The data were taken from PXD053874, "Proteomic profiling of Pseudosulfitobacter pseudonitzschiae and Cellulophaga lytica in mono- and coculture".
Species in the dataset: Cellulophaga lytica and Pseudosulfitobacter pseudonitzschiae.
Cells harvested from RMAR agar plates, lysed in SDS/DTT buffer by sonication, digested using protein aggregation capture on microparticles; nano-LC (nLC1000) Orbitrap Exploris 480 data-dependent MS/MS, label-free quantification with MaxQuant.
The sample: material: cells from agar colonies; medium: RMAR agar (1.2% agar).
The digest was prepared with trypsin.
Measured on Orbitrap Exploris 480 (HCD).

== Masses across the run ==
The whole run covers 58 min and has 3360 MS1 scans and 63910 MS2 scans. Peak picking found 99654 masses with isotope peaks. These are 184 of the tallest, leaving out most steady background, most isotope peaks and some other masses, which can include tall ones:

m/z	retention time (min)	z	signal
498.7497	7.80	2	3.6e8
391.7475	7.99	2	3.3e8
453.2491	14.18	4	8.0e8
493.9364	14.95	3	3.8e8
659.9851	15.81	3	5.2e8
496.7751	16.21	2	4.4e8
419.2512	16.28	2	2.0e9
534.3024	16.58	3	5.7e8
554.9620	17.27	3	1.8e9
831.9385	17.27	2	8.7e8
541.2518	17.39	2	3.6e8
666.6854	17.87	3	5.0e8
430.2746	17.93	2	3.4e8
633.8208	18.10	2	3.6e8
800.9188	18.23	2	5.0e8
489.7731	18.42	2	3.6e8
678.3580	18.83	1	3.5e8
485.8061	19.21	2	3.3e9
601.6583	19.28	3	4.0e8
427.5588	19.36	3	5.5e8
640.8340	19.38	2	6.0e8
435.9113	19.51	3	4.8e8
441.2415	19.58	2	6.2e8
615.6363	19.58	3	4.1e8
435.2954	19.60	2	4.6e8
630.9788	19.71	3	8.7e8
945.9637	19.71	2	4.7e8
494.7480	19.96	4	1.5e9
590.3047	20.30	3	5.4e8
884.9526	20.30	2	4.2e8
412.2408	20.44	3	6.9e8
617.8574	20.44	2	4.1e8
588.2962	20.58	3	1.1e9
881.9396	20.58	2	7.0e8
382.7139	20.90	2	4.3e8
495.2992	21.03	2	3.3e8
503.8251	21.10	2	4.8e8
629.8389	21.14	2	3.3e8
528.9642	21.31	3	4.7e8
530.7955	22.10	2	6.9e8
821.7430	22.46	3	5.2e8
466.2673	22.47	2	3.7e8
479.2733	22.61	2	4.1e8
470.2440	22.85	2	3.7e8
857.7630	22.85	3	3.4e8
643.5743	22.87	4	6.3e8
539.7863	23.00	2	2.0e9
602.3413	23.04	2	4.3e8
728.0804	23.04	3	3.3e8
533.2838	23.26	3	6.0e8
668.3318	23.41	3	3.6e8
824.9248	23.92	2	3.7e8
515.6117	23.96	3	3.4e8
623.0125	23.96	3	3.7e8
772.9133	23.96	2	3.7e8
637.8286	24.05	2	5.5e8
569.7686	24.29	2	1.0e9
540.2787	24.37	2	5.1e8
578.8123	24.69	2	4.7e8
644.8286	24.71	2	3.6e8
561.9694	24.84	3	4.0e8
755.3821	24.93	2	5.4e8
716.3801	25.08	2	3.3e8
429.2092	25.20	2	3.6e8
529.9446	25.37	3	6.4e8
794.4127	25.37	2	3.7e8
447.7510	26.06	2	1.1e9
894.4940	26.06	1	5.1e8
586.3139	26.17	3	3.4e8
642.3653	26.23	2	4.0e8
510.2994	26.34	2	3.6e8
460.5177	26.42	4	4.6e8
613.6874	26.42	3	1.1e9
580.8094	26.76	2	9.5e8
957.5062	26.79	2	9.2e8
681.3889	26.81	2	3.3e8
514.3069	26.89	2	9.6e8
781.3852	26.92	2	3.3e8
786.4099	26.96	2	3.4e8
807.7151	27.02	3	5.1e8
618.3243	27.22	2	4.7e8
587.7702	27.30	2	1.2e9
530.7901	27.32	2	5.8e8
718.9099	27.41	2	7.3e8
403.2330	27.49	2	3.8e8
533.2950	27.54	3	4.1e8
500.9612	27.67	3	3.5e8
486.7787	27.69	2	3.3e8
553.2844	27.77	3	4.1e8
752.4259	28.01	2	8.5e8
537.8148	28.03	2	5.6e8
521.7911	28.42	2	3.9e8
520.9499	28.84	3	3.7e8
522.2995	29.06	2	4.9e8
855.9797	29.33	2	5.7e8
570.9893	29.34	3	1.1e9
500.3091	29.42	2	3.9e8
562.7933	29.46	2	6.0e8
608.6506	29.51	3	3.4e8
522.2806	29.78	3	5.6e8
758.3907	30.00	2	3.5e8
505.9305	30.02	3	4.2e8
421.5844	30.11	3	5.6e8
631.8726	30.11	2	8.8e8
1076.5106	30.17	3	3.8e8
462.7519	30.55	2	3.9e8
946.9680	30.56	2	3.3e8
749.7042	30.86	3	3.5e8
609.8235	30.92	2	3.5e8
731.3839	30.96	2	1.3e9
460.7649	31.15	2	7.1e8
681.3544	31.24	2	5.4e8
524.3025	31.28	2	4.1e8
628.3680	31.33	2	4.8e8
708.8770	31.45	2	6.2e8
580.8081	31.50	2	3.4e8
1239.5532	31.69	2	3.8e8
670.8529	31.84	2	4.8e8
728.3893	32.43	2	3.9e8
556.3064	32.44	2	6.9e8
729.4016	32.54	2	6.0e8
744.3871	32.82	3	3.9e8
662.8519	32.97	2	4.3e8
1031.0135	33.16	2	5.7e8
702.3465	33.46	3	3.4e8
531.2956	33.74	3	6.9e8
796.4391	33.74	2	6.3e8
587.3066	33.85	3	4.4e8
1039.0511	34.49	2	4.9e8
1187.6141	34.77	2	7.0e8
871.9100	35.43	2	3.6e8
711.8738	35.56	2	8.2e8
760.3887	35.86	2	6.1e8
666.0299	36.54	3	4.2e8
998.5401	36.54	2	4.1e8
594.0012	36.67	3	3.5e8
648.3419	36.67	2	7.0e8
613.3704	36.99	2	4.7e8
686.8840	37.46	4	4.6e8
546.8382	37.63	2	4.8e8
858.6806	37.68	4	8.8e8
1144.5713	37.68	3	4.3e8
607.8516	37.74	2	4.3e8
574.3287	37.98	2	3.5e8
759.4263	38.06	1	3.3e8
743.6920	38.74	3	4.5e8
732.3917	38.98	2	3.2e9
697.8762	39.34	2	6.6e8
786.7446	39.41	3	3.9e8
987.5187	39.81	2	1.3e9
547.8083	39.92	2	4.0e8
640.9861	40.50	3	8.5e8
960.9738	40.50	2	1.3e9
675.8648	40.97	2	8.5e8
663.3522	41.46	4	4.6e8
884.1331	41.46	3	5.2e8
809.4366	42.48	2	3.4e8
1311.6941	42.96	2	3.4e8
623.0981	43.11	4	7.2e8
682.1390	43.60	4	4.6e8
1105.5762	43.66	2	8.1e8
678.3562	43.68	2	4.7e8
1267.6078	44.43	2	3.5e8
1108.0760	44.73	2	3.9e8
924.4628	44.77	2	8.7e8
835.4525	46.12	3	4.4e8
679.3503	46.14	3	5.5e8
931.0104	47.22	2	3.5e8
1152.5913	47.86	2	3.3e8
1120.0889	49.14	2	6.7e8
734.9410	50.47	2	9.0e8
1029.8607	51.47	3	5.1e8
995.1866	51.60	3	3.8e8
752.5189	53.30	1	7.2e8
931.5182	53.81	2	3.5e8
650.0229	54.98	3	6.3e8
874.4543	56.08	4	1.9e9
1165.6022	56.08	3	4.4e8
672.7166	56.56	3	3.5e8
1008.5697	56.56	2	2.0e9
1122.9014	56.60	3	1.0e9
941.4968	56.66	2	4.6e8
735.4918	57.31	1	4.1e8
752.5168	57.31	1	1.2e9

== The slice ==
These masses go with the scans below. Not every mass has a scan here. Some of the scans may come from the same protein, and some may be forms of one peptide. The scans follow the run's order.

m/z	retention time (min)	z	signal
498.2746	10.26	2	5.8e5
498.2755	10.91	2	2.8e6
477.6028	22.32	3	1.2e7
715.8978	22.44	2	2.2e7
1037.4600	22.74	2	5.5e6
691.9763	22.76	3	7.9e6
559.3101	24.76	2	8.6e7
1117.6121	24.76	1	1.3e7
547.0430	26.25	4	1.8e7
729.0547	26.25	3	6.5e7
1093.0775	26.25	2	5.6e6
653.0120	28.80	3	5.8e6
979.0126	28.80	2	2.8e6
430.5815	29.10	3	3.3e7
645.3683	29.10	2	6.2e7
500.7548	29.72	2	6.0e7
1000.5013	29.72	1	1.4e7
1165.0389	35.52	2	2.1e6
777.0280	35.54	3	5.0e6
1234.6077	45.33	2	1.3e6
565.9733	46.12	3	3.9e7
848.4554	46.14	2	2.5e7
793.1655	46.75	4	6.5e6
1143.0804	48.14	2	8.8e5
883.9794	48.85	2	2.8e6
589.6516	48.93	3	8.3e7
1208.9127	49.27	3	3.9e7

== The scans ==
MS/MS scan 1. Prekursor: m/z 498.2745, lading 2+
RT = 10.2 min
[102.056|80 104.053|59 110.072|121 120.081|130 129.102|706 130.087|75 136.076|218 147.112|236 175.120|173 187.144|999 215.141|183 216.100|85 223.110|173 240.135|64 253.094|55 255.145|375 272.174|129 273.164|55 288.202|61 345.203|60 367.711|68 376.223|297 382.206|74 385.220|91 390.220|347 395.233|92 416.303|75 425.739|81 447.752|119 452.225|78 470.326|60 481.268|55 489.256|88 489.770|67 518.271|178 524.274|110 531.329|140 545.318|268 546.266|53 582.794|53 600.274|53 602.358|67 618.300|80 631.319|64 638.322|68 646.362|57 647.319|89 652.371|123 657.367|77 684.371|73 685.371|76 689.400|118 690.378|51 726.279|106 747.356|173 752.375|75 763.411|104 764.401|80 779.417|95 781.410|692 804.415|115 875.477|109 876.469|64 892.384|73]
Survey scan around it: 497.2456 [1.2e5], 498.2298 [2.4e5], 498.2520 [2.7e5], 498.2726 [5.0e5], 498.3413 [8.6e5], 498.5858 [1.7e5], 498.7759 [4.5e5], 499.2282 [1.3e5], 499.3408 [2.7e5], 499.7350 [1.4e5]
Top candidate: TIEKETFK
Probability: 99%
Protein: Hydrolase of the alpha/beta superfamily protein (Celly_1054, F0RES8)
Marked peaks:
- 147.112: y1
- 395.233: y3
- 524.274: y4
- 652.371: y5
- 781.410: y6
- 447.752: y7^2
- 215.141: b2
- 129.102: y1-18
- 130.087: y1-17
- 763.411: y6-18
- 382.206: y6-18^2
- 876.469: y7-18
- 187.144: a2
- 489.770: parent-17^2
- 102.056: imm E
- 120.081: imm F

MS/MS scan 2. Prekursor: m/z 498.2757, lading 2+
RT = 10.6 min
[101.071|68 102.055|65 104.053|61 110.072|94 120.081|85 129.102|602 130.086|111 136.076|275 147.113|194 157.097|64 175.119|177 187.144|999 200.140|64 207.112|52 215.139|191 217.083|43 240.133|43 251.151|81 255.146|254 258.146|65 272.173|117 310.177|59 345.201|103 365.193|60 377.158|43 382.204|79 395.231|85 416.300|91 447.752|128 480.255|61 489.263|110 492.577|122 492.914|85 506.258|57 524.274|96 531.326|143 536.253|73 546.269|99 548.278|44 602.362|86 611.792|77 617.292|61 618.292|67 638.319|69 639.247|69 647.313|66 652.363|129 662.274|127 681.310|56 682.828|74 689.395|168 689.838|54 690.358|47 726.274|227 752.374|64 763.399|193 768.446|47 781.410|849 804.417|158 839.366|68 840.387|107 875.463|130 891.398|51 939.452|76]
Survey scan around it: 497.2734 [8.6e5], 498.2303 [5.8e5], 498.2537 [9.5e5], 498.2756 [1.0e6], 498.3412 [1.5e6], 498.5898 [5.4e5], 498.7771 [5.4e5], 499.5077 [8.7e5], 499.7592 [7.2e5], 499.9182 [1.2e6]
The same precursor as scan 1 and at about the same time. The peaks in common include scan 1's b2, y1, y3, y4, y5, y6 and y7^2.
Top candidate: TIEKETFK
Probability: 99%
Protein: Hydrolase of the alpha/beta superfamily protein (Celly_1054, F0RES8)
Marked peaks:
- 147.113: y1
- 395.231: y3
- 524.274: y4
- 652.363: y5
- 781.410: y6
- 447.752: y7^2
- 215.139: b2
- 129.102: y1-18
- 130.086: y1-17
- 506.258: y4-18
- 763.399: y6-18
- 382.204: y6-18^2
- 187.144: a2
- 489.263: parent-18^2
- 102.055: imm E
- 120.081: imm F
Apparently also in the isolation window: KAAMSEADSADKLR [z=3] - y1 175.119, b2 200.140, y3 416.300, y4 531.326, y5 602.362, b6 618.292, y6 689.395, y7 804.417, y8 875.463

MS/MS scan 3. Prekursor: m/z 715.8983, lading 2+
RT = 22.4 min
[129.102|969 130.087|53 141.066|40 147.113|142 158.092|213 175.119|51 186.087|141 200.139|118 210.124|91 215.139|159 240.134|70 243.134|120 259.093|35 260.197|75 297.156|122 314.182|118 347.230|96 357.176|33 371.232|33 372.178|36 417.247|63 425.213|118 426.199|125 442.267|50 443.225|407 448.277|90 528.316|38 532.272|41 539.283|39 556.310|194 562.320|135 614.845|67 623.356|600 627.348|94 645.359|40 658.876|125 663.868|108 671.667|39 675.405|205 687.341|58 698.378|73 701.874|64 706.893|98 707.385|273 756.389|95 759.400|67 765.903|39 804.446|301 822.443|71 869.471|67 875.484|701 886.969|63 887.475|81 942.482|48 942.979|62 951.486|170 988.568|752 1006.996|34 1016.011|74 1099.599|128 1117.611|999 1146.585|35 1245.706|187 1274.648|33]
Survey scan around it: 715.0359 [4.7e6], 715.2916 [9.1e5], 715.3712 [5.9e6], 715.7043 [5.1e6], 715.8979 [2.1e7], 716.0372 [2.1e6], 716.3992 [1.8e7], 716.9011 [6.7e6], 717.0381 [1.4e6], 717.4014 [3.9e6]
Top candidate: NAKELAELNTSLK
Probability: 99%
Protein: Hydrolase of the alpha/beta superfamily protein (Celly_1054, F0RES8)
Marked peaks:
- 147.113: y1
- 260.197: y2
- 347.230: y3
- 448.277: y4
- 562.320: y5
- 675.405: y6
- 804.446: y7
- 875.484: y8
- 988.568: y9
- 1117.611: y10
- 1245.706: y11
- 623.356: y11^2
- 658.876: y12^2
- 186.087: b2
- 314.182: b3
- 443.225: b4
- 556.310: b5
- 627.348: b6
- 756.389: b7
- 869.471: b8
- 129.102: y1-18
- 130.087: y1-17
- 1099.599: y10-18
- 614.845: y11-17^2
- 297.156: b3-17
- 425.213: b4-18
- 426.199: b4-17
- 539.283: b5-17
- 158.092: a2
- 528.316: a5
- 706.893: parent-18^2
- 707.385: parent-17^2
- 200.139: int. AK
- 357.176: int. ELN
- 371.232: int. KEL
- 442.267: int. AKEL
Apparently also in the isolation window: LEEELQKQEEKNLDLER [z=3] - y1 175.119, b2 243.134, b3 372.178, y3 417.247, y4 532.272, y5 645.359, y6 759.400

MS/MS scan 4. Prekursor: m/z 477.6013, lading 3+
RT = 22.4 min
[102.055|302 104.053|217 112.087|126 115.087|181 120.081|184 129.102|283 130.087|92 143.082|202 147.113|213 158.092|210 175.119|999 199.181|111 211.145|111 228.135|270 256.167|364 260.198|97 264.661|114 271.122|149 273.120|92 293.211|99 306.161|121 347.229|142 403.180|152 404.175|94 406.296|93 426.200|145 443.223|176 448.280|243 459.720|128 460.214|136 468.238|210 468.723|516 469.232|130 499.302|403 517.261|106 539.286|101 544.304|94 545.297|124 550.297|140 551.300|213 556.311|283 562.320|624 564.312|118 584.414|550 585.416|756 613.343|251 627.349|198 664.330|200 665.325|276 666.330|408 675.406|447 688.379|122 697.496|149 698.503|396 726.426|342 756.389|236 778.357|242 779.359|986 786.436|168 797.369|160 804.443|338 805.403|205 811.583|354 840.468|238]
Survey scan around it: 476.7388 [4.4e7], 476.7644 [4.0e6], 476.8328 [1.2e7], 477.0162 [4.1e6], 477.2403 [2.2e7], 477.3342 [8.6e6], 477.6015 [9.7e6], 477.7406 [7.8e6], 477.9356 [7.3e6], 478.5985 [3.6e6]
The same neutral mass as scan 3, at another charge and at about the same time. Recurring here: scan 3's b7, y1, y2, y3, y4, y5, y6 and y7.
Top candidate: NAKELAELNTSLK
Probability: 99%
Protein: Hydrolase of the alpha/beta superfamily protein (Celly_1054, F0RES8)
Marked peaks:
- 147.113: y1
- 260.198: y2
- 347.229: y3
- 448.280: y4
- 562.320: y5
- 675.406: y6
- 804.443: y7
- 443.223: b4
- 556.311: b5
- 627.349: b6
- 756.389: b7
- 129.102: y1-18
- 130.087: y1-17
- 544.304: y5-18
- 545.297: y5-17
- 786.436: y7-18
- 550.297: y10-18^2
- 426.200: b4-17
- 539.286: b5-17
- 158.092: a2
- 102.055: imm E

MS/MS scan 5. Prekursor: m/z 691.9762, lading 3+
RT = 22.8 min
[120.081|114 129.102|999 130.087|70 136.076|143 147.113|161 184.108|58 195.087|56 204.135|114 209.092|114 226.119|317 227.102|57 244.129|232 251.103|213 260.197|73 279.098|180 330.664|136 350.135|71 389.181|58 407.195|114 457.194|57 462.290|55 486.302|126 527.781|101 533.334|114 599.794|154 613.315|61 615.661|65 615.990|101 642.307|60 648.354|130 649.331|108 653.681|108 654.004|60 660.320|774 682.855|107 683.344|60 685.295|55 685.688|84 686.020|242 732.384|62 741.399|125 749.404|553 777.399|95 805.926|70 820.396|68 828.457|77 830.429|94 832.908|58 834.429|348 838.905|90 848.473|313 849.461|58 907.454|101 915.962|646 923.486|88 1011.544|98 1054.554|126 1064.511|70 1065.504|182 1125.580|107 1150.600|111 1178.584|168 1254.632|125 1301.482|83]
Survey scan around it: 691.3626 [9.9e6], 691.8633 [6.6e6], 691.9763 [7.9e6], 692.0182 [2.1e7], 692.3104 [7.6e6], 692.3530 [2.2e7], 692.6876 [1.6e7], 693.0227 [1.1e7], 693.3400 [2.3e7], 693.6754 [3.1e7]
Top candidate: FKDC[+71.0371]SFSEDNGLPTEEGK
Probability: 60%
Protein: Hydrolase of the alpha/beta superfamily protein (Celly_1054, F0RES8), if the peptide is right
Marked peaks:
- 147.113: y1
- 204.135: y2
- 660.320: y6
- 330.664: y6^2
- 830.429: y8
- 129.102: y1-18
- 130.087: y1-17
- 642.307: y6-18
- 120.081: imm F

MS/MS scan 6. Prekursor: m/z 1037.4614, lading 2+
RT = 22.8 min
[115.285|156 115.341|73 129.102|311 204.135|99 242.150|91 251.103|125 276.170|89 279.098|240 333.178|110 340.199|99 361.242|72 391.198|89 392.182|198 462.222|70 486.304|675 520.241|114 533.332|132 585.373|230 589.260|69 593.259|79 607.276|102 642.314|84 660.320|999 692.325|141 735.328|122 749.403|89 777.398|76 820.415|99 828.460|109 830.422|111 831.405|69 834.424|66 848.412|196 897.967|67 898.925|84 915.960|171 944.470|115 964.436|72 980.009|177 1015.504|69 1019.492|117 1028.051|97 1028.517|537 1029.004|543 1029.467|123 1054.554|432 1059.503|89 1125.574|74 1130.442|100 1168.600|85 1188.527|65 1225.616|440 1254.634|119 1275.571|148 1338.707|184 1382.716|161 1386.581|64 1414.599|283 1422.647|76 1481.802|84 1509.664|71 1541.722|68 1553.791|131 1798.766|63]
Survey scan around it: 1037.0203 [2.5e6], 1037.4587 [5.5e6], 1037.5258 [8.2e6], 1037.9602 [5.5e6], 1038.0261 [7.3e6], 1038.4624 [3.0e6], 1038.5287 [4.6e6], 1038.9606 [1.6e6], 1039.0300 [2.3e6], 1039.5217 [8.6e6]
Top candidate: FKDC[+71.0371]SFSEDNGLPTEEGK
Probability: 90%
Protein: Hydrolase of the alpha/beta superfamily protein (Celly_1054, F0RES8)
Marked peaks:
- 204.135: y2
- 333.178: y3
- 462.222: y4
- 660.320: y6
- 830.422: y8
- 944.470: y9
- 1059.503: y10
- 1188.527: y11
- 1275.571: y12
- 1422.647: y13
- 1509.664: y14
- 1798.766: y16
- 276.170: b2
- 391.198: b3
- 1130.442: b9
- 1414.599: b12
- 129.102: y1-18
- 642.314: y6-18
Apparently also in the isolation window: DYLQSQIGNPEGADVPNKK [z=2] - b2 279.098, b3 392.182, y4 486.304, b4 520.241, y5 585.373, b5 607.276, b6 735.328, y8 828.460, b7 848.412, y10 1054.554, y11 1168.600, y12 1225.616, y13 1338.707, y15 1553.791

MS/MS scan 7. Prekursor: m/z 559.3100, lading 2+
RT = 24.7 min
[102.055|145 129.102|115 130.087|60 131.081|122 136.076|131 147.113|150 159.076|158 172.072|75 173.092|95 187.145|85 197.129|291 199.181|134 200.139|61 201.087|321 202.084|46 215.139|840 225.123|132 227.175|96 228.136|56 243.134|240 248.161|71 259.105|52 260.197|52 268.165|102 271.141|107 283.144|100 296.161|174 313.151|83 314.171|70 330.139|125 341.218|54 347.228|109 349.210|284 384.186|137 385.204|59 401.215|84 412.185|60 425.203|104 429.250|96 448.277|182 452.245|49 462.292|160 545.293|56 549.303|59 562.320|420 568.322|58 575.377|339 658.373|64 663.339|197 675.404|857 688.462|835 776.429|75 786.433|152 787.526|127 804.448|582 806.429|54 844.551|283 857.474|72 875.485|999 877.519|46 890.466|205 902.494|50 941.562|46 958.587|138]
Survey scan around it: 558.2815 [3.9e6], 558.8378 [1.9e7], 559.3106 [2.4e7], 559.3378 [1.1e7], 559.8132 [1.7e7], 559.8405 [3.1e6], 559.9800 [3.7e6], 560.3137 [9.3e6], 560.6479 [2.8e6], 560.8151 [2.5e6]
Compared with scan 3, this peptide measures about 313.18 Da lighter. Shared peaks include that scan's y1, y2, y3, y4, y5, y6, y7 and y8. Shifted by that mass: scan 3's b5 to 243.134 (b2 here), b6 to 314.171 (b3 here).
Top candidate: ELAELNTSLK
Probability: 99%
Protein: Hydrolase of the alpha/beta superfamily protein (Celly_1054, F0RES8)
Marked peaks:
- 147.113: y1
- 260.197: y2
- 347.228: y3
- 448.277: y4
- 562.320: y5
- 675.404: y6
- 804.448: y7
- 875.485: y8
- 243.134: b2
- 314.171: b3
- 129.102: y1-18
- 130.087: y1-17
- 545.293: y5-17
- 658.373: y6-17
- 786.433: y7-18
- 857.474: y8-18
- 225.123: b2-18
- 296.161: b3-18
- 425.203: b4-18
- 102.055: a1
- 215.139: a2
- 173.092: int. AE-28
- 200.139: int. LN-28
- 201.087: int. AE
- 228.136: int. LN
Apparently also in the isolation window: ASNGVILITTK [z=2] - b2 159.076, y2 248.161, b4 330.139, y3 349.210, y4 462.292, y5 575.377, y6 688.462, y7 787.526, y8 844.551

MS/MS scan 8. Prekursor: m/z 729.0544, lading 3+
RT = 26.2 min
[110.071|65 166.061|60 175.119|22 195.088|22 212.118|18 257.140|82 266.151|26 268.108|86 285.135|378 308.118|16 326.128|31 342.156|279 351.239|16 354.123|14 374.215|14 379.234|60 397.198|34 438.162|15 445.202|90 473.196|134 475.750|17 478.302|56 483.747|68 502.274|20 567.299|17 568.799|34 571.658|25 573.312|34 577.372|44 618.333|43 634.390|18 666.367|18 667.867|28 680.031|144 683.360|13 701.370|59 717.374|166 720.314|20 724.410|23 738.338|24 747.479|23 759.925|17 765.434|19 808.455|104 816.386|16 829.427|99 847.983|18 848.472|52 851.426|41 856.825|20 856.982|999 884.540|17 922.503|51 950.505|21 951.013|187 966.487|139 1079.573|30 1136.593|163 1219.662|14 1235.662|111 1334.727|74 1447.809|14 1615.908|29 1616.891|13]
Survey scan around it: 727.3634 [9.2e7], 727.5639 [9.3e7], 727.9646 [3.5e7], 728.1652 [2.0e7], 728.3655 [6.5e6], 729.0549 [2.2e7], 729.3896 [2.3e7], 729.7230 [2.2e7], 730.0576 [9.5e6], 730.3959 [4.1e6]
Top candidate: FHGMPPAIVVGIHQQAQQAR
Probability: 99%
Protein: Hydrolase of the alpha/beta superfamily protein (Celly_1054, F0RES8)
Marked peaks:
- 175.119: y1
- 374.215: y3
- 502.274: y4
- 573.312: y5
- 701.370: y6
- 829.427: y7
- 966.487: y8
- 483.747: y8^2
- 1079.573: y9
- 1136.593: y10
- 568.799: y10^2
- 1235.662: y11
- 618.333: y11^2
- 1334.727: y12
- 667.867: y12^2
- 1447.809: y13
- 724.410: y13^2
- 759.925: y14^2
- 1615.908: y15
- 808.455: y15^2
- 856.982: y16^2
- 922.503: y17^2
- 951.013: y18^2
- 680.031: y19^3
- 285.135: b2
- 342.156: b3
- 473.196: b4
- 738.338: b7
- 851.426: b8
- 475.750: b9^2
- 1219.662: b12
- 848.472: y16-17^2
- 257.140: a2
- 445.202: a4
- 195.088: int. HG
- 266.151: int. PPA
- 326.128: int. HGM
- 379.234: int. PPAI
- 478.302: int. PPAIV
- 577.372: int. PPAIVV
- 110.071: imm H

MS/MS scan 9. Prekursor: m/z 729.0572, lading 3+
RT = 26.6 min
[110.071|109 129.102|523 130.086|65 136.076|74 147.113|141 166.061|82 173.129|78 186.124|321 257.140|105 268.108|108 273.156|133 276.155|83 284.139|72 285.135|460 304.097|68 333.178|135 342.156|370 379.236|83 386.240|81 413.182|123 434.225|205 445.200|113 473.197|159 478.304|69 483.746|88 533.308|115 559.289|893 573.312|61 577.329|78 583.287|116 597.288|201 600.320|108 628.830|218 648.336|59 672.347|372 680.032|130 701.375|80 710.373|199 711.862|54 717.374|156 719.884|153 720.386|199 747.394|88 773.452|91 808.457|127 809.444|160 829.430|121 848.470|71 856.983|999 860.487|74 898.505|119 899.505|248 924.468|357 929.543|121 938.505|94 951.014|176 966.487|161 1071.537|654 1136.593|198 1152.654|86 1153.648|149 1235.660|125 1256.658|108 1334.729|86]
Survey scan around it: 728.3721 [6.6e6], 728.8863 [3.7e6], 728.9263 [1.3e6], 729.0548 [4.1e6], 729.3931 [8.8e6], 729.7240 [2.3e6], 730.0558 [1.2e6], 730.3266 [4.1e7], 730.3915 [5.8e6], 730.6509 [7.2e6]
The same precursor as scan 8 and at about the same time. Shared peaks include that scan's y8^2, y10, y11, y12, y15^2, y16^2, y18^2 and y19^3.
Top candidate: FHGMPPAIVVGIHQQAQQAR
Probability: 99%
Protein: Hydrolase of the alpha/beta superfamily protein (Celly_1054, F0RES8)
Marked peaks:
- 573.312: y5
- 701.375: y6
- 829.430: y7
- 966.487: y8
- 483.746: y8^2
- 1136.593: y10
- 1235.660: y11
- 1334.729: y12
- 808.457: y15^2
- 856.983: y16^2
- 951.014: y18^2
- 680.032: y19^3
- 285.135: b2
- 342.156: b3
- 473.197: b4
- 848.470: y16-17^2
- 257.140: a2
- 445.200: a4
- 379.236: int. PPAI
- 478.304: int. PPAIV
- 110.071: imm H
Apparently also in the isolation window: LSGKFDVLYTGEK [z=2] - y1 147.113, y2 276.155, y3 333.178, b4 386.240, y4 434.225, b5 533.308, y5 597.288, b6 648.336, y6 710.373, y7 809.444, b8 860.487, y8 924.468, y9 1071.537, y11 1256.658

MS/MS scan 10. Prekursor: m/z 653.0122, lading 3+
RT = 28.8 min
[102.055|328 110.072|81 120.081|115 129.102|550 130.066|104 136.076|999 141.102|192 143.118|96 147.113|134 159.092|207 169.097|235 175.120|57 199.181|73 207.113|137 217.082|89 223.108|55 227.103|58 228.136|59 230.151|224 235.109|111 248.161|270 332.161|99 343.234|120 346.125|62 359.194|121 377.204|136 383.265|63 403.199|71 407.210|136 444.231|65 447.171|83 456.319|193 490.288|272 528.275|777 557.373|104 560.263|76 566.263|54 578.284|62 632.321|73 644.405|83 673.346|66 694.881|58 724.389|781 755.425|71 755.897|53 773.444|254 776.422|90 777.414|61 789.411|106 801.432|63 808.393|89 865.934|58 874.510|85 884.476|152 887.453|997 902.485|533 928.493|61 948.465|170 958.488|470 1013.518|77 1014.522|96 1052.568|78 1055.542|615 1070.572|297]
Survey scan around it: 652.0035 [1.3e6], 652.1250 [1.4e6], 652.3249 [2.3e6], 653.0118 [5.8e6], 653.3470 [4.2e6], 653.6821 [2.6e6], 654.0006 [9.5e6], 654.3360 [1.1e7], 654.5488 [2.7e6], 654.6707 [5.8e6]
Top candidate: TKILTSEEPAYAYLETK
Probability: 99%
Protein: Hydrolase of the alpha/beta superfamily protein (Celly_1054, F0RES8)
Marked peaks:
- 147.113: y1
- 248.161: y2
- 377.204: y3
- 490.288: y4
- 724.389: y6
- 887.453: y7
- 444.231: y7^2
- 958.488: y8
- 1055.542: y9
- 528.275: y9^2
- 928.493: y16^2
- 230.151: b2
- 343.234: b3
- 456.319: b4
- 644.405: b6
- 773.444: b7
- 902.485: b8
- 1070.572: b10
- 129.102: y1-18
- 359.194: y3-18
- 755.425: b7-18
- 884.476: b8-18
- 1052.568: b10-18
- 141.102: int. PA-28
- 169.097: int. PA
- 207.113: int. AY-28
- 217.082: int. SE
- 227.103: int. EP
- 235.109: int. AY
- 332.161: int. PAY
- 346.125: int. SEE
- 403.199: int. PAYA
- 447.171: int. TSEE
- 566.263: int. PAYAY
- 102.055: imm E
- 136.076: imm Y

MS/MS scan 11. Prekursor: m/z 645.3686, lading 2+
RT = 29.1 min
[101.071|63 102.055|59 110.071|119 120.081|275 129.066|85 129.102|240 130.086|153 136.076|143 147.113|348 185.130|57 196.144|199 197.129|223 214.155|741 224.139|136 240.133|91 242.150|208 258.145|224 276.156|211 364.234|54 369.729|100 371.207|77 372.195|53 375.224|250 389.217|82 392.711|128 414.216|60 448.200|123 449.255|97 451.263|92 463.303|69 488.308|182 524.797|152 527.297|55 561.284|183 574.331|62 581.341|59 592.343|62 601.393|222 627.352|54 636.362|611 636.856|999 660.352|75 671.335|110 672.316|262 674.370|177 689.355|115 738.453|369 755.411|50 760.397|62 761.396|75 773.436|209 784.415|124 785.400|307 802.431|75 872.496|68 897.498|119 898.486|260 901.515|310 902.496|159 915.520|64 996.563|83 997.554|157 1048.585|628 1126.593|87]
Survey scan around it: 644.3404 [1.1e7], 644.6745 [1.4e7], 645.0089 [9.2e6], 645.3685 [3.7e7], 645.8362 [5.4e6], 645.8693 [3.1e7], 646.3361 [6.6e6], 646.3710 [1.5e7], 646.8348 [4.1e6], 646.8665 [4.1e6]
Top candidate: QIFYHLIVEK
Probability: 99%
Protein: Hydrolase of the alpha/beta superfamily protein (Celly_1054, F0RES8)
Marked peaks:
- 147.113: y1
- 276.156: y2
- 375.224: y3
- 488.308: y4
- 601.393: y5
- 738.453: y6
- 369.729: y6^2
- 901.515: y7
- 451.263: y7^2
- 1048.585: y8
- 524.797: y8^2
- 581.341: y9^2
- 242.150: b2
- 389.217: b3
- 802.431: b6
- 129.102: y1-18
- 130.086: y1-17
- 258.145: y2-18
- 224.139: b2-18
- 371.207: b3-18
- 372.195: b3-17
- 671.335: b5-18
- 672.316: b5-17
- 784.415: b6-18
- 785.400: b6-17
- 392.711: b6-18^2
- 897.498: b7-18
- 898.486: b7-17
- 449.255: b7-18^2
- 996.563: b8-18
- 997.554: b8-17
- 1126.593: b9-17
- 101.071: a1
- 214.155: a2
- 636.362: parent-18^2
- 636.856: parent-17^2
- 364.234: int. HLI
- 414.216: int. YHL
- 448.200: int. FYH
- 463.303: int. HLIV
- 527.297: int. YHLI
- 561.284: int. IFYH
- 102.055: imm E
- 110.071: imm H
- 120.081: imm F
- 136.076: imm Y

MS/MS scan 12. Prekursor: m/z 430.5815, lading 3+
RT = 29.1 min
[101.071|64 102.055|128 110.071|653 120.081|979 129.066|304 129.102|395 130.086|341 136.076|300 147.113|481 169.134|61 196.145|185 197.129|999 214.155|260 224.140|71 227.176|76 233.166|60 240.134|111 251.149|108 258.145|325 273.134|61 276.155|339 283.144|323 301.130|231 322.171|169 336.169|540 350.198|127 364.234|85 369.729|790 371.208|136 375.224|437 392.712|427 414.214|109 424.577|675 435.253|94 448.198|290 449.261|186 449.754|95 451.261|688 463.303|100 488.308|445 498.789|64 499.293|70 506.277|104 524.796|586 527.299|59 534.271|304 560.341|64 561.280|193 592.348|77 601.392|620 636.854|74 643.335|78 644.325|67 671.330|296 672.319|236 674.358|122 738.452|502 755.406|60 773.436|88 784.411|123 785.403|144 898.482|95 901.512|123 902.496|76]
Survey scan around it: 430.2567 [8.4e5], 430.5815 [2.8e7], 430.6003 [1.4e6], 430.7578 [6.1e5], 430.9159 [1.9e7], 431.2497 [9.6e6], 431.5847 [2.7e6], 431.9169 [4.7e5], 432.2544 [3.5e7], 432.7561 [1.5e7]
Same neutral mass as scan 11, at another charge and at about the same time. Shared peaks include scan 11's y3, y4, y5, y6, y6^2, y7, y7^2 and y8^2.
Top candidate: QIFYHLIVEK
Probability: 99%
Protein: Hydrolase of the alpha/beta superfamily protein (Celly_1054, F0RES8)
Marked peaks:
- 147.113: y1
- 276.155: y2
- 375.224: y3
- 488.308: y4
- 601.392: y5
- 738.452: y6
- 369.729: y6^2
- 901.512: y7
- 451.261: y7^2
- 524.796: y8^2
- 350.198: y8^3
- 129.102: y1-18
- 130.086: y1-17
- 258.145: y2-18
- 224.140: b2-18
- 371.208: b3-18
- 534.271: b4-18
- 671.330: b5-18
- 672.319: b5-17
- 336.169: b5-18^2
- 784.411: b6-18
- 785.403: b6-17
- 392.712: b6-18^2
- 898.482: b7-17
- 498.789: b8-18^2
- 101.071: a1
- 214.155: a2
- 424.577: parent-18^3
- 227.176: int. LI
- 251.149: int. HL
- 273.134: int. YH-28
- 301.130: int. YH
- 364.234: int. HLI
- 414.214: int. YHL
- 448.198: int. FYH
- 463.303: int. HLIV
- 527.299: int. YHLI
- 561.280: int. IFYH
- 102.055: imm E
- 110.071: imm H
- 120.081: imm F
- 136.076: imm Y
- 499.293: b8-18^2 isotope

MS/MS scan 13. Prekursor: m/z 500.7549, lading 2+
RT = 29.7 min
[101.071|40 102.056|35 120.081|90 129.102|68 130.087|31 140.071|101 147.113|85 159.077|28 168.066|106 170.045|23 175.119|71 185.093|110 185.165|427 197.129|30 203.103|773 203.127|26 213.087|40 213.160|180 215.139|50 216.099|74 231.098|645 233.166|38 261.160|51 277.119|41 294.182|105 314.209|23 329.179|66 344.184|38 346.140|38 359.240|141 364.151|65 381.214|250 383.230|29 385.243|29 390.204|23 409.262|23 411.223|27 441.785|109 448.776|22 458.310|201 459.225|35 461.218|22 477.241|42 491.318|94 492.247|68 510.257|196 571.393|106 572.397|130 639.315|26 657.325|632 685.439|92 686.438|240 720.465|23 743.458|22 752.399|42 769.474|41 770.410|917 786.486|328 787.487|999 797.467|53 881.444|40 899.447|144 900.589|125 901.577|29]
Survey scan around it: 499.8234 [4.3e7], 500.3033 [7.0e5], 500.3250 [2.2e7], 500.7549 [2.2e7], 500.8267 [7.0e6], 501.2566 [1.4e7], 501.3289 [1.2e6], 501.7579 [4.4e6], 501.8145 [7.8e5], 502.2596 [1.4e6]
Top candidate: TEIFESFK
Probability: 99%
Protein: Hydrolase of the alpha/beta superfamily protein (Celly_1054, F0RES8)
Marked peaks:
- 147.113: y1
- 294.182: y2
- 381.214: y3
- 510.257: y4
- 657.325: y5
- 770.410: y6
- 899.447: y7
- 231.098: b2
- 344.184: b3
- 129.102: y1-18
- 130.087: y1-17
- 492.247: y4-18
- 639.315: y5-18
- 752.399: y6-18
- 881.444: y7-18
- 213.087: b2-18
- 203.103: a2
- 233.166: int. IF-28
- 261.160: int. IF
- 277.119: int. FE
- 346.140: int. FES-18
- 364.151: int. FES
- 390.204: int. EIF
- 102.056: imm E
- 120.081: imm F
Apparently also in the isolation window: VLTNLVAIR [z=2] - y1 175.119, b2 213.160, b3 314.209, y3 359.240, y4 458.310, y5 571.393, y6 685.439, y7 786.486

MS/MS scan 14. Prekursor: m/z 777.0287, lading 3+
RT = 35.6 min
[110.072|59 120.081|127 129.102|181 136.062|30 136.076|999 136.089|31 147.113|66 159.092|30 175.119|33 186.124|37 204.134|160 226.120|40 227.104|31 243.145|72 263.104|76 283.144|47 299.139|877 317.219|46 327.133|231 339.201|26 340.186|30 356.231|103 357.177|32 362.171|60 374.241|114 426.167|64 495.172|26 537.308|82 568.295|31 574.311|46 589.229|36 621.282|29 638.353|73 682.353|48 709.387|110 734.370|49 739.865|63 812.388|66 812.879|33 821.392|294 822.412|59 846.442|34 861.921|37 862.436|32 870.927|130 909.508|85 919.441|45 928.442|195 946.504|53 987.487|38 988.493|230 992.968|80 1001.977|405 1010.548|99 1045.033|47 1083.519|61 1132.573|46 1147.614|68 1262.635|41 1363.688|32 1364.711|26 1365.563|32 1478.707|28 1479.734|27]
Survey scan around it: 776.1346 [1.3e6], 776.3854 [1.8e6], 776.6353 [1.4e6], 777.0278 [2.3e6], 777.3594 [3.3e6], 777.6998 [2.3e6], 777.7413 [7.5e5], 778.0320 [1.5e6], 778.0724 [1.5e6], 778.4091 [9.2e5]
Top candidate: YYFDVYDTDHTSIATYGLGK
Probability: 99%
Protein: Hydrolase of the alpha/beta superfamily protein (Celly_1054, F0RES8)
Marked peaks:
- 147.113: y1
- 204.134: y2
- 317.219: y3
- 374.241: y4
- 537.308: y5
- 638.353: y6
- 709.387: y7
- 909.508: y9
- 1010.548: y10
- 1147.614: y11
- 574.311: y11^2
- 1262.635: y12
- 1363.688: y13
- 682.353: y13^2
- 1478.707: y14
- 739.865: y14^2
- 821.392: y15^2
- 870.927: y16^2
- 928.442: y17^2
- 1001.977: y18^2
- 1083.519: y19^2
- 327.133: b2
- 589.229: b4
- 129.102: y1-18
- 186.124: y2-18
- 356.231: y4-18
- 812.388: y15-18^2
- 812.879: y15-17^2
- 861.921: y16-18^2
- 919.441: y17-18^2
- 992.968: y18-18^2
- 299.139: a2
- 263.104: int. FD
- 362.171: int. FDV
- 426.167: int. YFD
- 495.172: int. YDTD
- 110.072: imm H
- 120.081: imm F
- 136.076: imm Y

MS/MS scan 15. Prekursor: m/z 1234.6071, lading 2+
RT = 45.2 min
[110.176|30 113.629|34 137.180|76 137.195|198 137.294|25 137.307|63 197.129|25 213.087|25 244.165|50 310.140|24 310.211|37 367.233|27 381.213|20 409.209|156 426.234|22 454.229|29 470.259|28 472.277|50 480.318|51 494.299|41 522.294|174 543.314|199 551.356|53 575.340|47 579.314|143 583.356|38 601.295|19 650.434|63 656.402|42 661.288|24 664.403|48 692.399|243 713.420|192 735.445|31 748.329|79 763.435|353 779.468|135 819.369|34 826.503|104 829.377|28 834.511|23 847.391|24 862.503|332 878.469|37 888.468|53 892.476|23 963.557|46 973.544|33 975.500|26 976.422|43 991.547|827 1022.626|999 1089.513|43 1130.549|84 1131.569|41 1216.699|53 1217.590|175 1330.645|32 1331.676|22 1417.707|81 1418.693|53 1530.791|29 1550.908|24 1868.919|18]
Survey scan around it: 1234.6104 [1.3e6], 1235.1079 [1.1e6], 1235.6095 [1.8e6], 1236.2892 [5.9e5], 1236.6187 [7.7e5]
Top candidate: ENPLFSSYISISPTLAPEMESR
Probability: 90%
Protein: Hydrolase of the alpha/beta superfamily protein (Celly_1054, F0RES8)
Marked peaks:
- 748.329: y6
- 819.369: y7
- 1130.549: y10
- 1217.590: y11
- 1330.645: y12
- 1417.707: y13
- 1530.791: y14
- 454.229: b4
- 601.295: b5
- 1418.693: b13-17
- 426.234: a4

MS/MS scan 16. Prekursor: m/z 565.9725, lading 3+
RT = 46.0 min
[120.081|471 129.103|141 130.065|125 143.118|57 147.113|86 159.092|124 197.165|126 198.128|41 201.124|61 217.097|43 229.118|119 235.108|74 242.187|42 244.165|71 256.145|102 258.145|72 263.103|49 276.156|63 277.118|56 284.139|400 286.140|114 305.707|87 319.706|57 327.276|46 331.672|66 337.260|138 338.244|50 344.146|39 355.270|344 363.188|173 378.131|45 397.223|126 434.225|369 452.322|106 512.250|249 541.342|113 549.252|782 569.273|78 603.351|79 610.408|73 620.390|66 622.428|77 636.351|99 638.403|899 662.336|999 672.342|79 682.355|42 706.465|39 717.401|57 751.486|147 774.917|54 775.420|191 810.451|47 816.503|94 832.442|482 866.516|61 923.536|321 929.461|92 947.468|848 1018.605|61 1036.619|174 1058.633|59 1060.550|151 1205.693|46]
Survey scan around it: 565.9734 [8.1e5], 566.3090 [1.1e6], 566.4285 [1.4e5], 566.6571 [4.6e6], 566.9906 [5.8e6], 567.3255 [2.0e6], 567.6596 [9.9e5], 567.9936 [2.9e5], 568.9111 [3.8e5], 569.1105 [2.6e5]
Top candidate: FDDIFEIFKPISPK
Probability: 90%
Protein: Hydrolase of the alpha/beta superfamily protein (Celly_1054, F0RES8)
Marked peaks:
- 147.113: y1
- 244.165: y2
- 541.342: y5
- 816.503: y7
- 1058.633: y9
- 1205.693: y10
- 603.351: y10^2
- 717.401: y12^2
- 774.917: y13^2
- 263.103: b2
- 378.131: b3
- 129.103: y1-18
- 235.108: a2
- 120.081: imm F

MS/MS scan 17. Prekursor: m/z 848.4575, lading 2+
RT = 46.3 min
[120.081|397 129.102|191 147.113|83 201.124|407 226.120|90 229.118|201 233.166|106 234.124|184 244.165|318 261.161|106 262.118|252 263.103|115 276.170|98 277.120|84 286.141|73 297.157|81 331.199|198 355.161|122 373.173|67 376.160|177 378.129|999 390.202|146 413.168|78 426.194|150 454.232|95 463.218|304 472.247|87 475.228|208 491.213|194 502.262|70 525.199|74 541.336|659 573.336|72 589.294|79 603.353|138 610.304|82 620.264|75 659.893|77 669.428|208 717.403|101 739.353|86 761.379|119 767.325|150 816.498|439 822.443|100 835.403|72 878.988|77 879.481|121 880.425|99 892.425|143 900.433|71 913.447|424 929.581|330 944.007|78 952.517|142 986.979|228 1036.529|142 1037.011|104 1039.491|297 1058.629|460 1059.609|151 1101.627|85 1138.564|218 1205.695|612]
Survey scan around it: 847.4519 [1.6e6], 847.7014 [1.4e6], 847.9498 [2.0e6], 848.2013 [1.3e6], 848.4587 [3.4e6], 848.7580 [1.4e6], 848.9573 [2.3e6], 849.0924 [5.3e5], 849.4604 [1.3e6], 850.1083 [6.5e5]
The same neutral mass as scan 16, at another charge and at about the same time. Recurring here: that scan's y1, y2, y5, y7, y9, y10, y10^2 and y12^2.
Top candidate: FDDIFEIFKPISPK
Probability: 99%
Protein: Hydrolase of the alpha/beta superfamily protein (Celly_1054, F0RES8)
Marked peaks:
- 147.113: y1
- 244.165: y2
- 331.199: y3
- 541.336: y5
- 669.428: y6
- 816.498: y7
- 929.581: y8
- 1058.629: y9
- 1205.695: y10
- 603.353: y10^2
- 659.893: y11^2
- 717.403: y12^2
- 263.103: b2
- 378.129: b3
- 491.213: b4
- 767.325: b6
- 129.102: y1-18
- 620.264: b5-18
- 463.218: a4
- 201.124: int. IS
- 229.118: int. DI
- 233.166: int. IF-28
- 261.161: int. IF
- 276.170: int. FK
- 277.120: int. FE
- 390.202: int. IFE
- 120.081: imm F

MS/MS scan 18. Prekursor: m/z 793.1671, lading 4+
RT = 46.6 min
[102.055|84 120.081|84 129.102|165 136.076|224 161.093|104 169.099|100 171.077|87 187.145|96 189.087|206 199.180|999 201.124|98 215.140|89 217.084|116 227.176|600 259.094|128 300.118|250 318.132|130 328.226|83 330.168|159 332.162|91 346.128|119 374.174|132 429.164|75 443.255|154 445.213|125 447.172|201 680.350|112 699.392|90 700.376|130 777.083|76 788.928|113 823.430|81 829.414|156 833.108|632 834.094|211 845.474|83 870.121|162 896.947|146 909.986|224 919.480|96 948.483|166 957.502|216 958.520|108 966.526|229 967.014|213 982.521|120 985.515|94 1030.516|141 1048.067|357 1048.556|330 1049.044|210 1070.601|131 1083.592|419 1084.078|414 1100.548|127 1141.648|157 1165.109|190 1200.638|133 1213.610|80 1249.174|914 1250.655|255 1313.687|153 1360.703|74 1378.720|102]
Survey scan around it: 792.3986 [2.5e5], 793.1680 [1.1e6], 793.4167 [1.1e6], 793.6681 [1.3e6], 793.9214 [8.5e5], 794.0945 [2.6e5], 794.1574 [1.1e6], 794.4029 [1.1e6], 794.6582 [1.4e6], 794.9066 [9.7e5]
Top candidate: ILTSEEPAYAYLETKYNIIKETFGFTK
Probability: 99%
Protein: Hydrolase of the alpha/beta superfamily protein (Celly_1054, F0RES8)
Marked peaks:
- 700.376: y6
- 829.414: y7
- 957.502: y8
- 1070.601: y9
- 845.474: y14^2
- 909.986: y15^2
- 966.526: y16^2
- 1048.067: y17^2
- 1083.592: y18^2
- 1165.109: y19^2
- 777.083: y19^3
- 1200.638: y20^2
- 1249.174: y21^2
- 833.108: y21^3
- 1313.687: y22^2
- 227.176: b2
- 328.226: b3
- 129.102: y1-18
- 823.430: b8-18
- 199.180: a2
- 788.928: parent-17^4
- 161.093: int. TS-28
- 169.099: int. PA
- 171.077: int. TS-18
- 187.145: int. LT-28
- 189.087: int. TS
- 215.140: int. LT
- 217.084: int. SE
- 259.094: int. EE
- 318.132: int. TSE
- 332.162: int. PAY
- 346.128: int. SEE
- 447.172: int. TSEE
- 102.055: imm E
- 120.081: imm F
- 136.076: imm Y

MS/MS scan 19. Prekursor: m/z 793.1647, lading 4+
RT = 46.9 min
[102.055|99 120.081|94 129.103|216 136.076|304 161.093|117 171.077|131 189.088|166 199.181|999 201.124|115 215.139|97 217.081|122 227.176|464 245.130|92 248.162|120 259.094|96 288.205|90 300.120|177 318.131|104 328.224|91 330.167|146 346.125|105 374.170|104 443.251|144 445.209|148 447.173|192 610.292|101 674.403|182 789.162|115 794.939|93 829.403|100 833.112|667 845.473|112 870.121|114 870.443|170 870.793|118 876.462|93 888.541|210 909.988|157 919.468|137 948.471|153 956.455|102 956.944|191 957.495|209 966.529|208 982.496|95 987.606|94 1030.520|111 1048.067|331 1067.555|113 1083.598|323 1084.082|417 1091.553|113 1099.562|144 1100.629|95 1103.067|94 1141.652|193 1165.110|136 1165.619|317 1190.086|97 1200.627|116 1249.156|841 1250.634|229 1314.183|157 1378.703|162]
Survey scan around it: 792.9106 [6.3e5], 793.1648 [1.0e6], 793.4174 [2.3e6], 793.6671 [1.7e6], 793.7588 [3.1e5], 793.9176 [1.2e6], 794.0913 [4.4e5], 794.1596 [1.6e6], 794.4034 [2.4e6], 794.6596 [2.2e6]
Same precursor as scan 18 and at about the same time. Shared peaks include scan 18's y15^2, y16^2, y17^2, y18^2, y19^2, y20^2, y21^2 and y21^3.
Top candidate: ILTSEEPAYAYLETKYNIIKETFGFTK
Probability: 99%
Protein: Hydrolase of the alpha/beta superfamily protein (Celly_1054, F0RES8)
Marked peaks:
- 248.162: y2
- 829.403: y7
- 957.495: y8
- 794.939: y13^2
- 845.473: y14^2
- 909.988: y15^2
- 966.529: y16^2
- 1048.067: y17^2
- 1083.598: y18^2
- 1165.110: y19^2
- 1200.627: y20^2
- 1249.156: y21^2
- 833.112: y21^3
- 227.176: b2
- 328.224: b3
- 129.103: y1-18
- 199.181: a2
- 161.093: int. TS-28
- 171.077: int. TS-18
- 189.088: int. TS
- 215.139: int. LT
- 217.081: int. SE
- 259.094: int. EE
- 300.120: int. TSE-18
- 318.131: int. TSE
- 346.125: int. SEE
- 447.173: int. TSEE
- 102.055: imm E
- 120.081: imm F
- 136.076: imm Y
- 1165.619: y19^2 isotope

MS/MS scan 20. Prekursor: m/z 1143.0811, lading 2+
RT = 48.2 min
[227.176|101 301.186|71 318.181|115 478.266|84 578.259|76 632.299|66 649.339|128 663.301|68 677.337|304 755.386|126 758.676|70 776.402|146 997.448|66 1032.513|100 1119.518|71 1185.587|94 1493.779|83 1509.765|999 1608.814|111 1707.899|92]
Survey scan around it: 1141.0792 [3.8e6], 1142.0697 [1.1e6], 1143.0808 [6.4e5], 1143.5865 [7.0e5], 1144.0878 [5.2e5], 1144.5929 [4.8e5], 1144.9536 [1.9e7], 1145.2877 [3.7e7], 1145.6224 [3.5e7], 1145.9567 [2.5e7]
Top candidate: FLGMEVVPNIESTYNISPFK
Probability: 90%
Protein: Hydrolase of the alpha/beta superfamily protein (Celly_1054, F0RES8)
Marked peaks:
- 478.266: y4
- 1185.587: y10
- 1509.765: y13
- 755.386: y13^2
- 1608.814: y14
- 1707.899: y15
- 318.181: b3
- 578.259: b5
- 677.337: b6
- 776.402: b7
- 649.339: a6

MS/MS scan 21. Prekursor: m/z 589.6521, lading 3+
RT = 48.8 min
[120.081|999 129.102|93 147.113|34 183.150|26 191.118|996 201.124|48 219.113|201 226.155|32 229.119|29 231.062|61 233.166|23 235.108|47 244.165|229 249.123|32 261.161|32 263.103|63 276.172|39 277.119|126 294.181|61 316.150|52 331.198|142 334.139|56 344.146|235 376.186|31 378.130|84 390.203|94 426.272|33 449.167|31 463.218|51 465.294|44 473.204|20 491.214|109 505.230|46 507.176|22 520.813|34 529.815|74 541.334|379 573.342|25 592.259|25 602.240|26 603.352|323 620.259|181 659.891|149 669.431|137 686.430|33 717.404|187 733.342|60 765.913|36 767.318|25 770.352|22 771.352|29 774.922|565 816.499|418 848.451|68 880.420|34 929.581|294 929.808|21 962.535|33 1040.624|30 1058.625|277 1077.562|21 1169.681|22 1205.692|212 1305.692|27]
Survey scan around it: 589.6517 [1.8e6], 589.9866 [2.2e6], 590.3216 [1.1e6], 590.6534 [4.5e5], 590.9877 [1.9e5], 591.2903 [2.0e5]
Relative to scan 17, the neutral mass is about 71.03 Da heavier. The peaks in common include scan 17's y6, y7, y8, y9, y10, y10^2, y11^2 and y12^2. Moved by the same mass: scan 17's b2 to 334.139 (b3 here), b3 to 449.167 (b4 here).
Top candidate: AFDDIFEIFKPISPK
Probability: 99%
Protein: Hydrolase of the alpha/beta superfamily protein (Celly_1054, F0RES8)
Marked peaks:
- 147.113: y1
- 244.165: y2
- 331.198: y3
- 541.334: y5
- 669.431: y6
- 816.499: y7
- 929.581: y8
- 465.294: y8^2
- 1058.625: y9
- 529.815: y9^2
- 1205.692: y10
- 603.352: y10^2
- 659.891: y11^2
- 717.404: y12^2
- 774.922: y13^2
- 848.451: y14^2
- 219.113: b2
- 334.139: b3
- 449.167: b4
- 129.102: y1-18
- 226.155: y2-18
- 426.272: y4-18
- 520.813: y9-18^2
- 765.913: y13-18^2
- 191.118: a2
- 201.124: int. IS
- 229.119: int. DI
- 231.062: int. DD
- 233.166: int. IF-28
- 235.108: int. FD-28
- 249.123: int. FE-28
- 261.161: int. IF
- 263.103: int. FD
- 276.172: int. FK
- 277.119: int. FE
- 344.146: int. DDI
- 376.186: int. DIF
- 378.130: int. FDD
- 390.203: int. IFE
- 491.214: int. FDDI
- 505.230: int. DIFE
- 120.081: imm F

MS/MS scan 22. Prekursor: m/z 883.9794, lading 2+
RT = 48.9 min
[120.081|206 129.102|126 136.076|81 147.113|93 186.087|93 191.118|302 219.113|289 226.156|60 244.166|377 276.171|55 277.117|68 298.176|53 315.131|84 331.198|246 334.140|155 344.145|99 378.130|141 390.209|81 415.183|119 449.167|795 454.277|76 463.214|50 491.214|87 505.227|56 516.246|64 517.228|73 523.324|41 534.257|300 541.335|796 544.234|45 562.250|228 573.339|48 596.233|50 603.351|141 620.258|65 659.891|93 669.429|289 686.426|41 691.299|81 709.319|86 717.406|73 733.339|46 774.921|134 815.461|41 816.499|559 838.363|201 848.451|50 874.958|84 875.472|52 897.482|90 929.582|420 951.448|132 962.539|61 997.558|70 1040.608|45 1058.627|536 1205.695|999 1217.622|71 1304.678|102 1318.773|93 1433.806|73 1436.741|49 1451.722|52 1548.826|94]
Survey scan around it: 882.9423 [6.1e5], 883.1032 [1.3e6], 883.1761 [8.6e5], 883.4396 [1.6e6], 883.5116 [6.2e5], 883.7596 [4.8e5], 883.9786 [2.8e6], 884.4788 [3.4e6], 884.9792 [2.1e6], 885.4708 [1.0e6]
The same neutral mass as scan 21, at another charge and at about the same time. The peaks in common include scan 21's y8, y9, y10, y10^2, y11^2, y12^2, y13^2 and y14^2.
Top candidate: AFDDIFEIFKPISPK
Probability: 90%
Protein: Hydrolase of the alpha/beta superfamily protein (Celly_1054, F0RES8)
Marked peaks:
- 147.113: y1
- 244.166: y2
- 331.198: y3
- 541.335: y5
- 669.429: y6
- 816.499: y7
- 929.582: y8
- 1058.627: y9
- 1205.695: y10
- 603.351: y10^2
- 1318.773: y11
- 659.891: y11^2
- 1433.806: y12
- 717.406: y12^2
- 1548.826: y13
- 774.921: y13^2
- 848.451: y14^2
- 219.113: b2
- 334.140: b3
- 449.167: b4
- 562.250: b5
- 709.319: b6
- 838.363: b7
- 951.448: b8
- 1436.741: b12
- 129.102: y1-18
- 226.156: y2-18
- 523.324: y5-18
- 1040.608: y9-18
- 191.118: a2
- 534.257: a5
- 276.171: int. FK
- 277.117: int. FE
- 298.176: int. PIS
- 344.145: int. DDI
- 378.130: int. FDD
- 491.214: int. FDDI
- 505.227: int. DIFE
- 120.081: imm F

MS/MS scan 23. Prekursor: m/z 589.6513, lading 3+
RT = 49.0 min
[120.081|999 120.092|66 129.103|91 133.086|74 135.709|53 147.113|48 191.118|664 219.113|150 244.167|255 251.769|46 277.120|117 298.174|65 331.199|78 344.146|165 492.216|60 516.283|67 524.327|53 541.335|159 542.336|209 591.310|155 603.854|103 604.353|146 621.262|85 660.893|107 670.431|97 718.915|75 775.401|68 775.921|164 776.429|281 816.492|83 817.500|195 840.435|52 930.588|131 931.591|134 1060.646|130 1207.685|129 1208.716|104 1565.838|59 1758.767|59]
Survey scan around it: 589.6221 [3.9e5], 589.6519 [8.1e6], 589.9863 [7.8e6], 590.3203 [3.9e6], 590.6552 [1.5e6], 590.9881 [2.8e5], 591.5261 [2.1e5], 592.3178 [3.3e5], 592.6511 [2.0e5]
Same precursor as scan 21 and at about the same time. The peaks in common include that scan's b2, y1, y2, y3, y5 and y7.
Top candidate: AFDDIFEIFKPISPK
Probability: 90%
Protein: Hydrolase of the alpha/beta superfamily protein (Celly_1054, F0RES8)
Marked peaks:
- 147.113: y1
- 244.167: y2
- 331.199: y3
- 541.335: y5
- 816.492: y7
- 219.113: b2
- 129.103: y1-18
- 191.118: a2
- 277.120: int. FE
- 344.146: int. DDI
- 120.081: imm F

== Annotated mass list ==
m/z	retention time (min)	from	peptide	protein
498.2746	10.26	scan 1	TIEKETFK	Hydrolase of the alpha/beta superfamily protein (F0RES8)
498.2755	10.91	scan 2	TIEKETFK	Hydrolase of the alpha/beta superfamily protein (F0RES8)
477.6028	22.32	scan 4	NAKELAELNTSLK	Hydrolase of the alpha/beta superfamily protein (F0RES8)
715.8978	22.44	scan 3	NAKELAELNTSLK	Hydrolase of the alpha/beta superfamily protein (F0RES8)
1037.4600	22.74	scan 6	FKDC[+71.0371]SFSEDNGLPTEEGK	Hydrolase of the alpha/beta superfamily protein (F0RES8)
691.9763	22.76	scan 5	FKDC[+71.0371]SFSEDNGLPTEEGK (uncertain)	Hydrolase of the alpha/beta superfamily protein (F0RES8), if the peptide is right
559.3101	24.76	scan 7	ELAELNTSLK	Hydrolase of the alpha/beta superfamily protein (F0RES8)
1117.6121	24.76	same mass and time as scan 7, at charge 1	ELAELNTSLK	Hydrolase of the alpha/beta superfamily protein (F0RES8)
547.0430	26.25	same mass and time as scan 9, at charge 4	FHGMPPAIVVGIHQQAQQAR	Hydrolase of the alpha/beta superfamily protein (F0RES8)
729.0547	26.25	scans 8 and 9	FHGMPPAIVVGIHQQAQQAR	Hydrolase of the alpha/beta superfamily protein (F0RES8)
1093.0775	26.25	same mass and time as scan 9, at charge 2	FHGMPPAIVVGIHQQAQQAR	Hydrolase of the alpha/beta superfamily protein (F0RES8)
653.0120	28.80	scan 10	TKILTSEEPAYAYLETK	Hydrolase of the alpha/beta superfamily protein (F0RES8)
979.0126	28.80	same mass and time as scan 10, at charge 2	TKILTSEEPAYAYLETK	Hydrolase of the alpha/beta superfamily protein (F0RES8)
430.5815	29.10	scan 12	QIFYHLIVEK	Hydrolase of the alpha/beta superfamily protein (F0RES8)
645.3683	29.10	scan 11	QIFYHLIVEK	Hydrolase of the alpha/beta superfamily protein (F0RES8)
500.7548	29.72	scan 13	TEIFESFK	Hydrolase of the alpha/beta superfamily protein (F0RES8)
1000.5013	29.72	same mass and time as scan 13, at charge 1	TEIFESFK	Hydrolase of the alpha/beta superfamily protein (F0RES8)
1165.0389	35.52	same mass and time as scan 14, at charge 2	YYFDVYDTDHTSIATYGLGK	Hydrolase of the alpha/beta superfamily protein (F0RES8)
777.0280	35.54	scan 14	YYFDVYDTDHTSIATYGLGK	Hydrolase of the alpha/beta superfamily protein (F0RES8)
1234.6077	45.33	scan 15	ENPLFSSYISISPTLAPEMESR	Hydrolase of the alpha/beta superfamily protein (F0RES8)
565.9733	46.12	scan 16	FDDIFEIFKPISPK	Hydrolase of the alpha/beta superfamily protein (F0RES8)
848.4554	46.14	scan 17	FDDIFEIFKPISPK	Hydrolase of the alpha/beta superfamily protein (F0RES8)
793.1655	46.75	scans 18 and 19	ILTSEEPAYAYLETKYNIIKETFGFTK	Hydrolase of the alpha/beta superfamily protein (F0RES8)
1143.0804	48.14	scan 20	FLGMEVVPNIESTYNISPFK	Hydrolase of the alpha/beta superfamily protein (F0RES8)
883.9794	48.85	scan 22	AFDDIFEIFKPISPK	Hydrolase of the alpha/beta superfamily protein (F0RES8)
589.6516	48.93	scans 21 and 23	AFDDIFEIFKPISPK	Hydrolase of the alpha/beta superfamily protein (F0RES8)
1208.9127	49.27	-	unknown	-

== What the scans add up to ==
- Scans 1, 2, 3, 4, 6, 7, 8, 9, 10, 11, 12, 13, 14, 15, 16, 17, 18, 19, 20, 21, 22 and 23: 14 peptides of Hydrolase of the alpha/beta superfamily protein (Celly_1054, F0RES8). These scans cover residues 22-29, 75-112, 117-136, 155-176, 187-196, 199-254 and 258-286 of its 377 residues. Scan 5 may belong here too.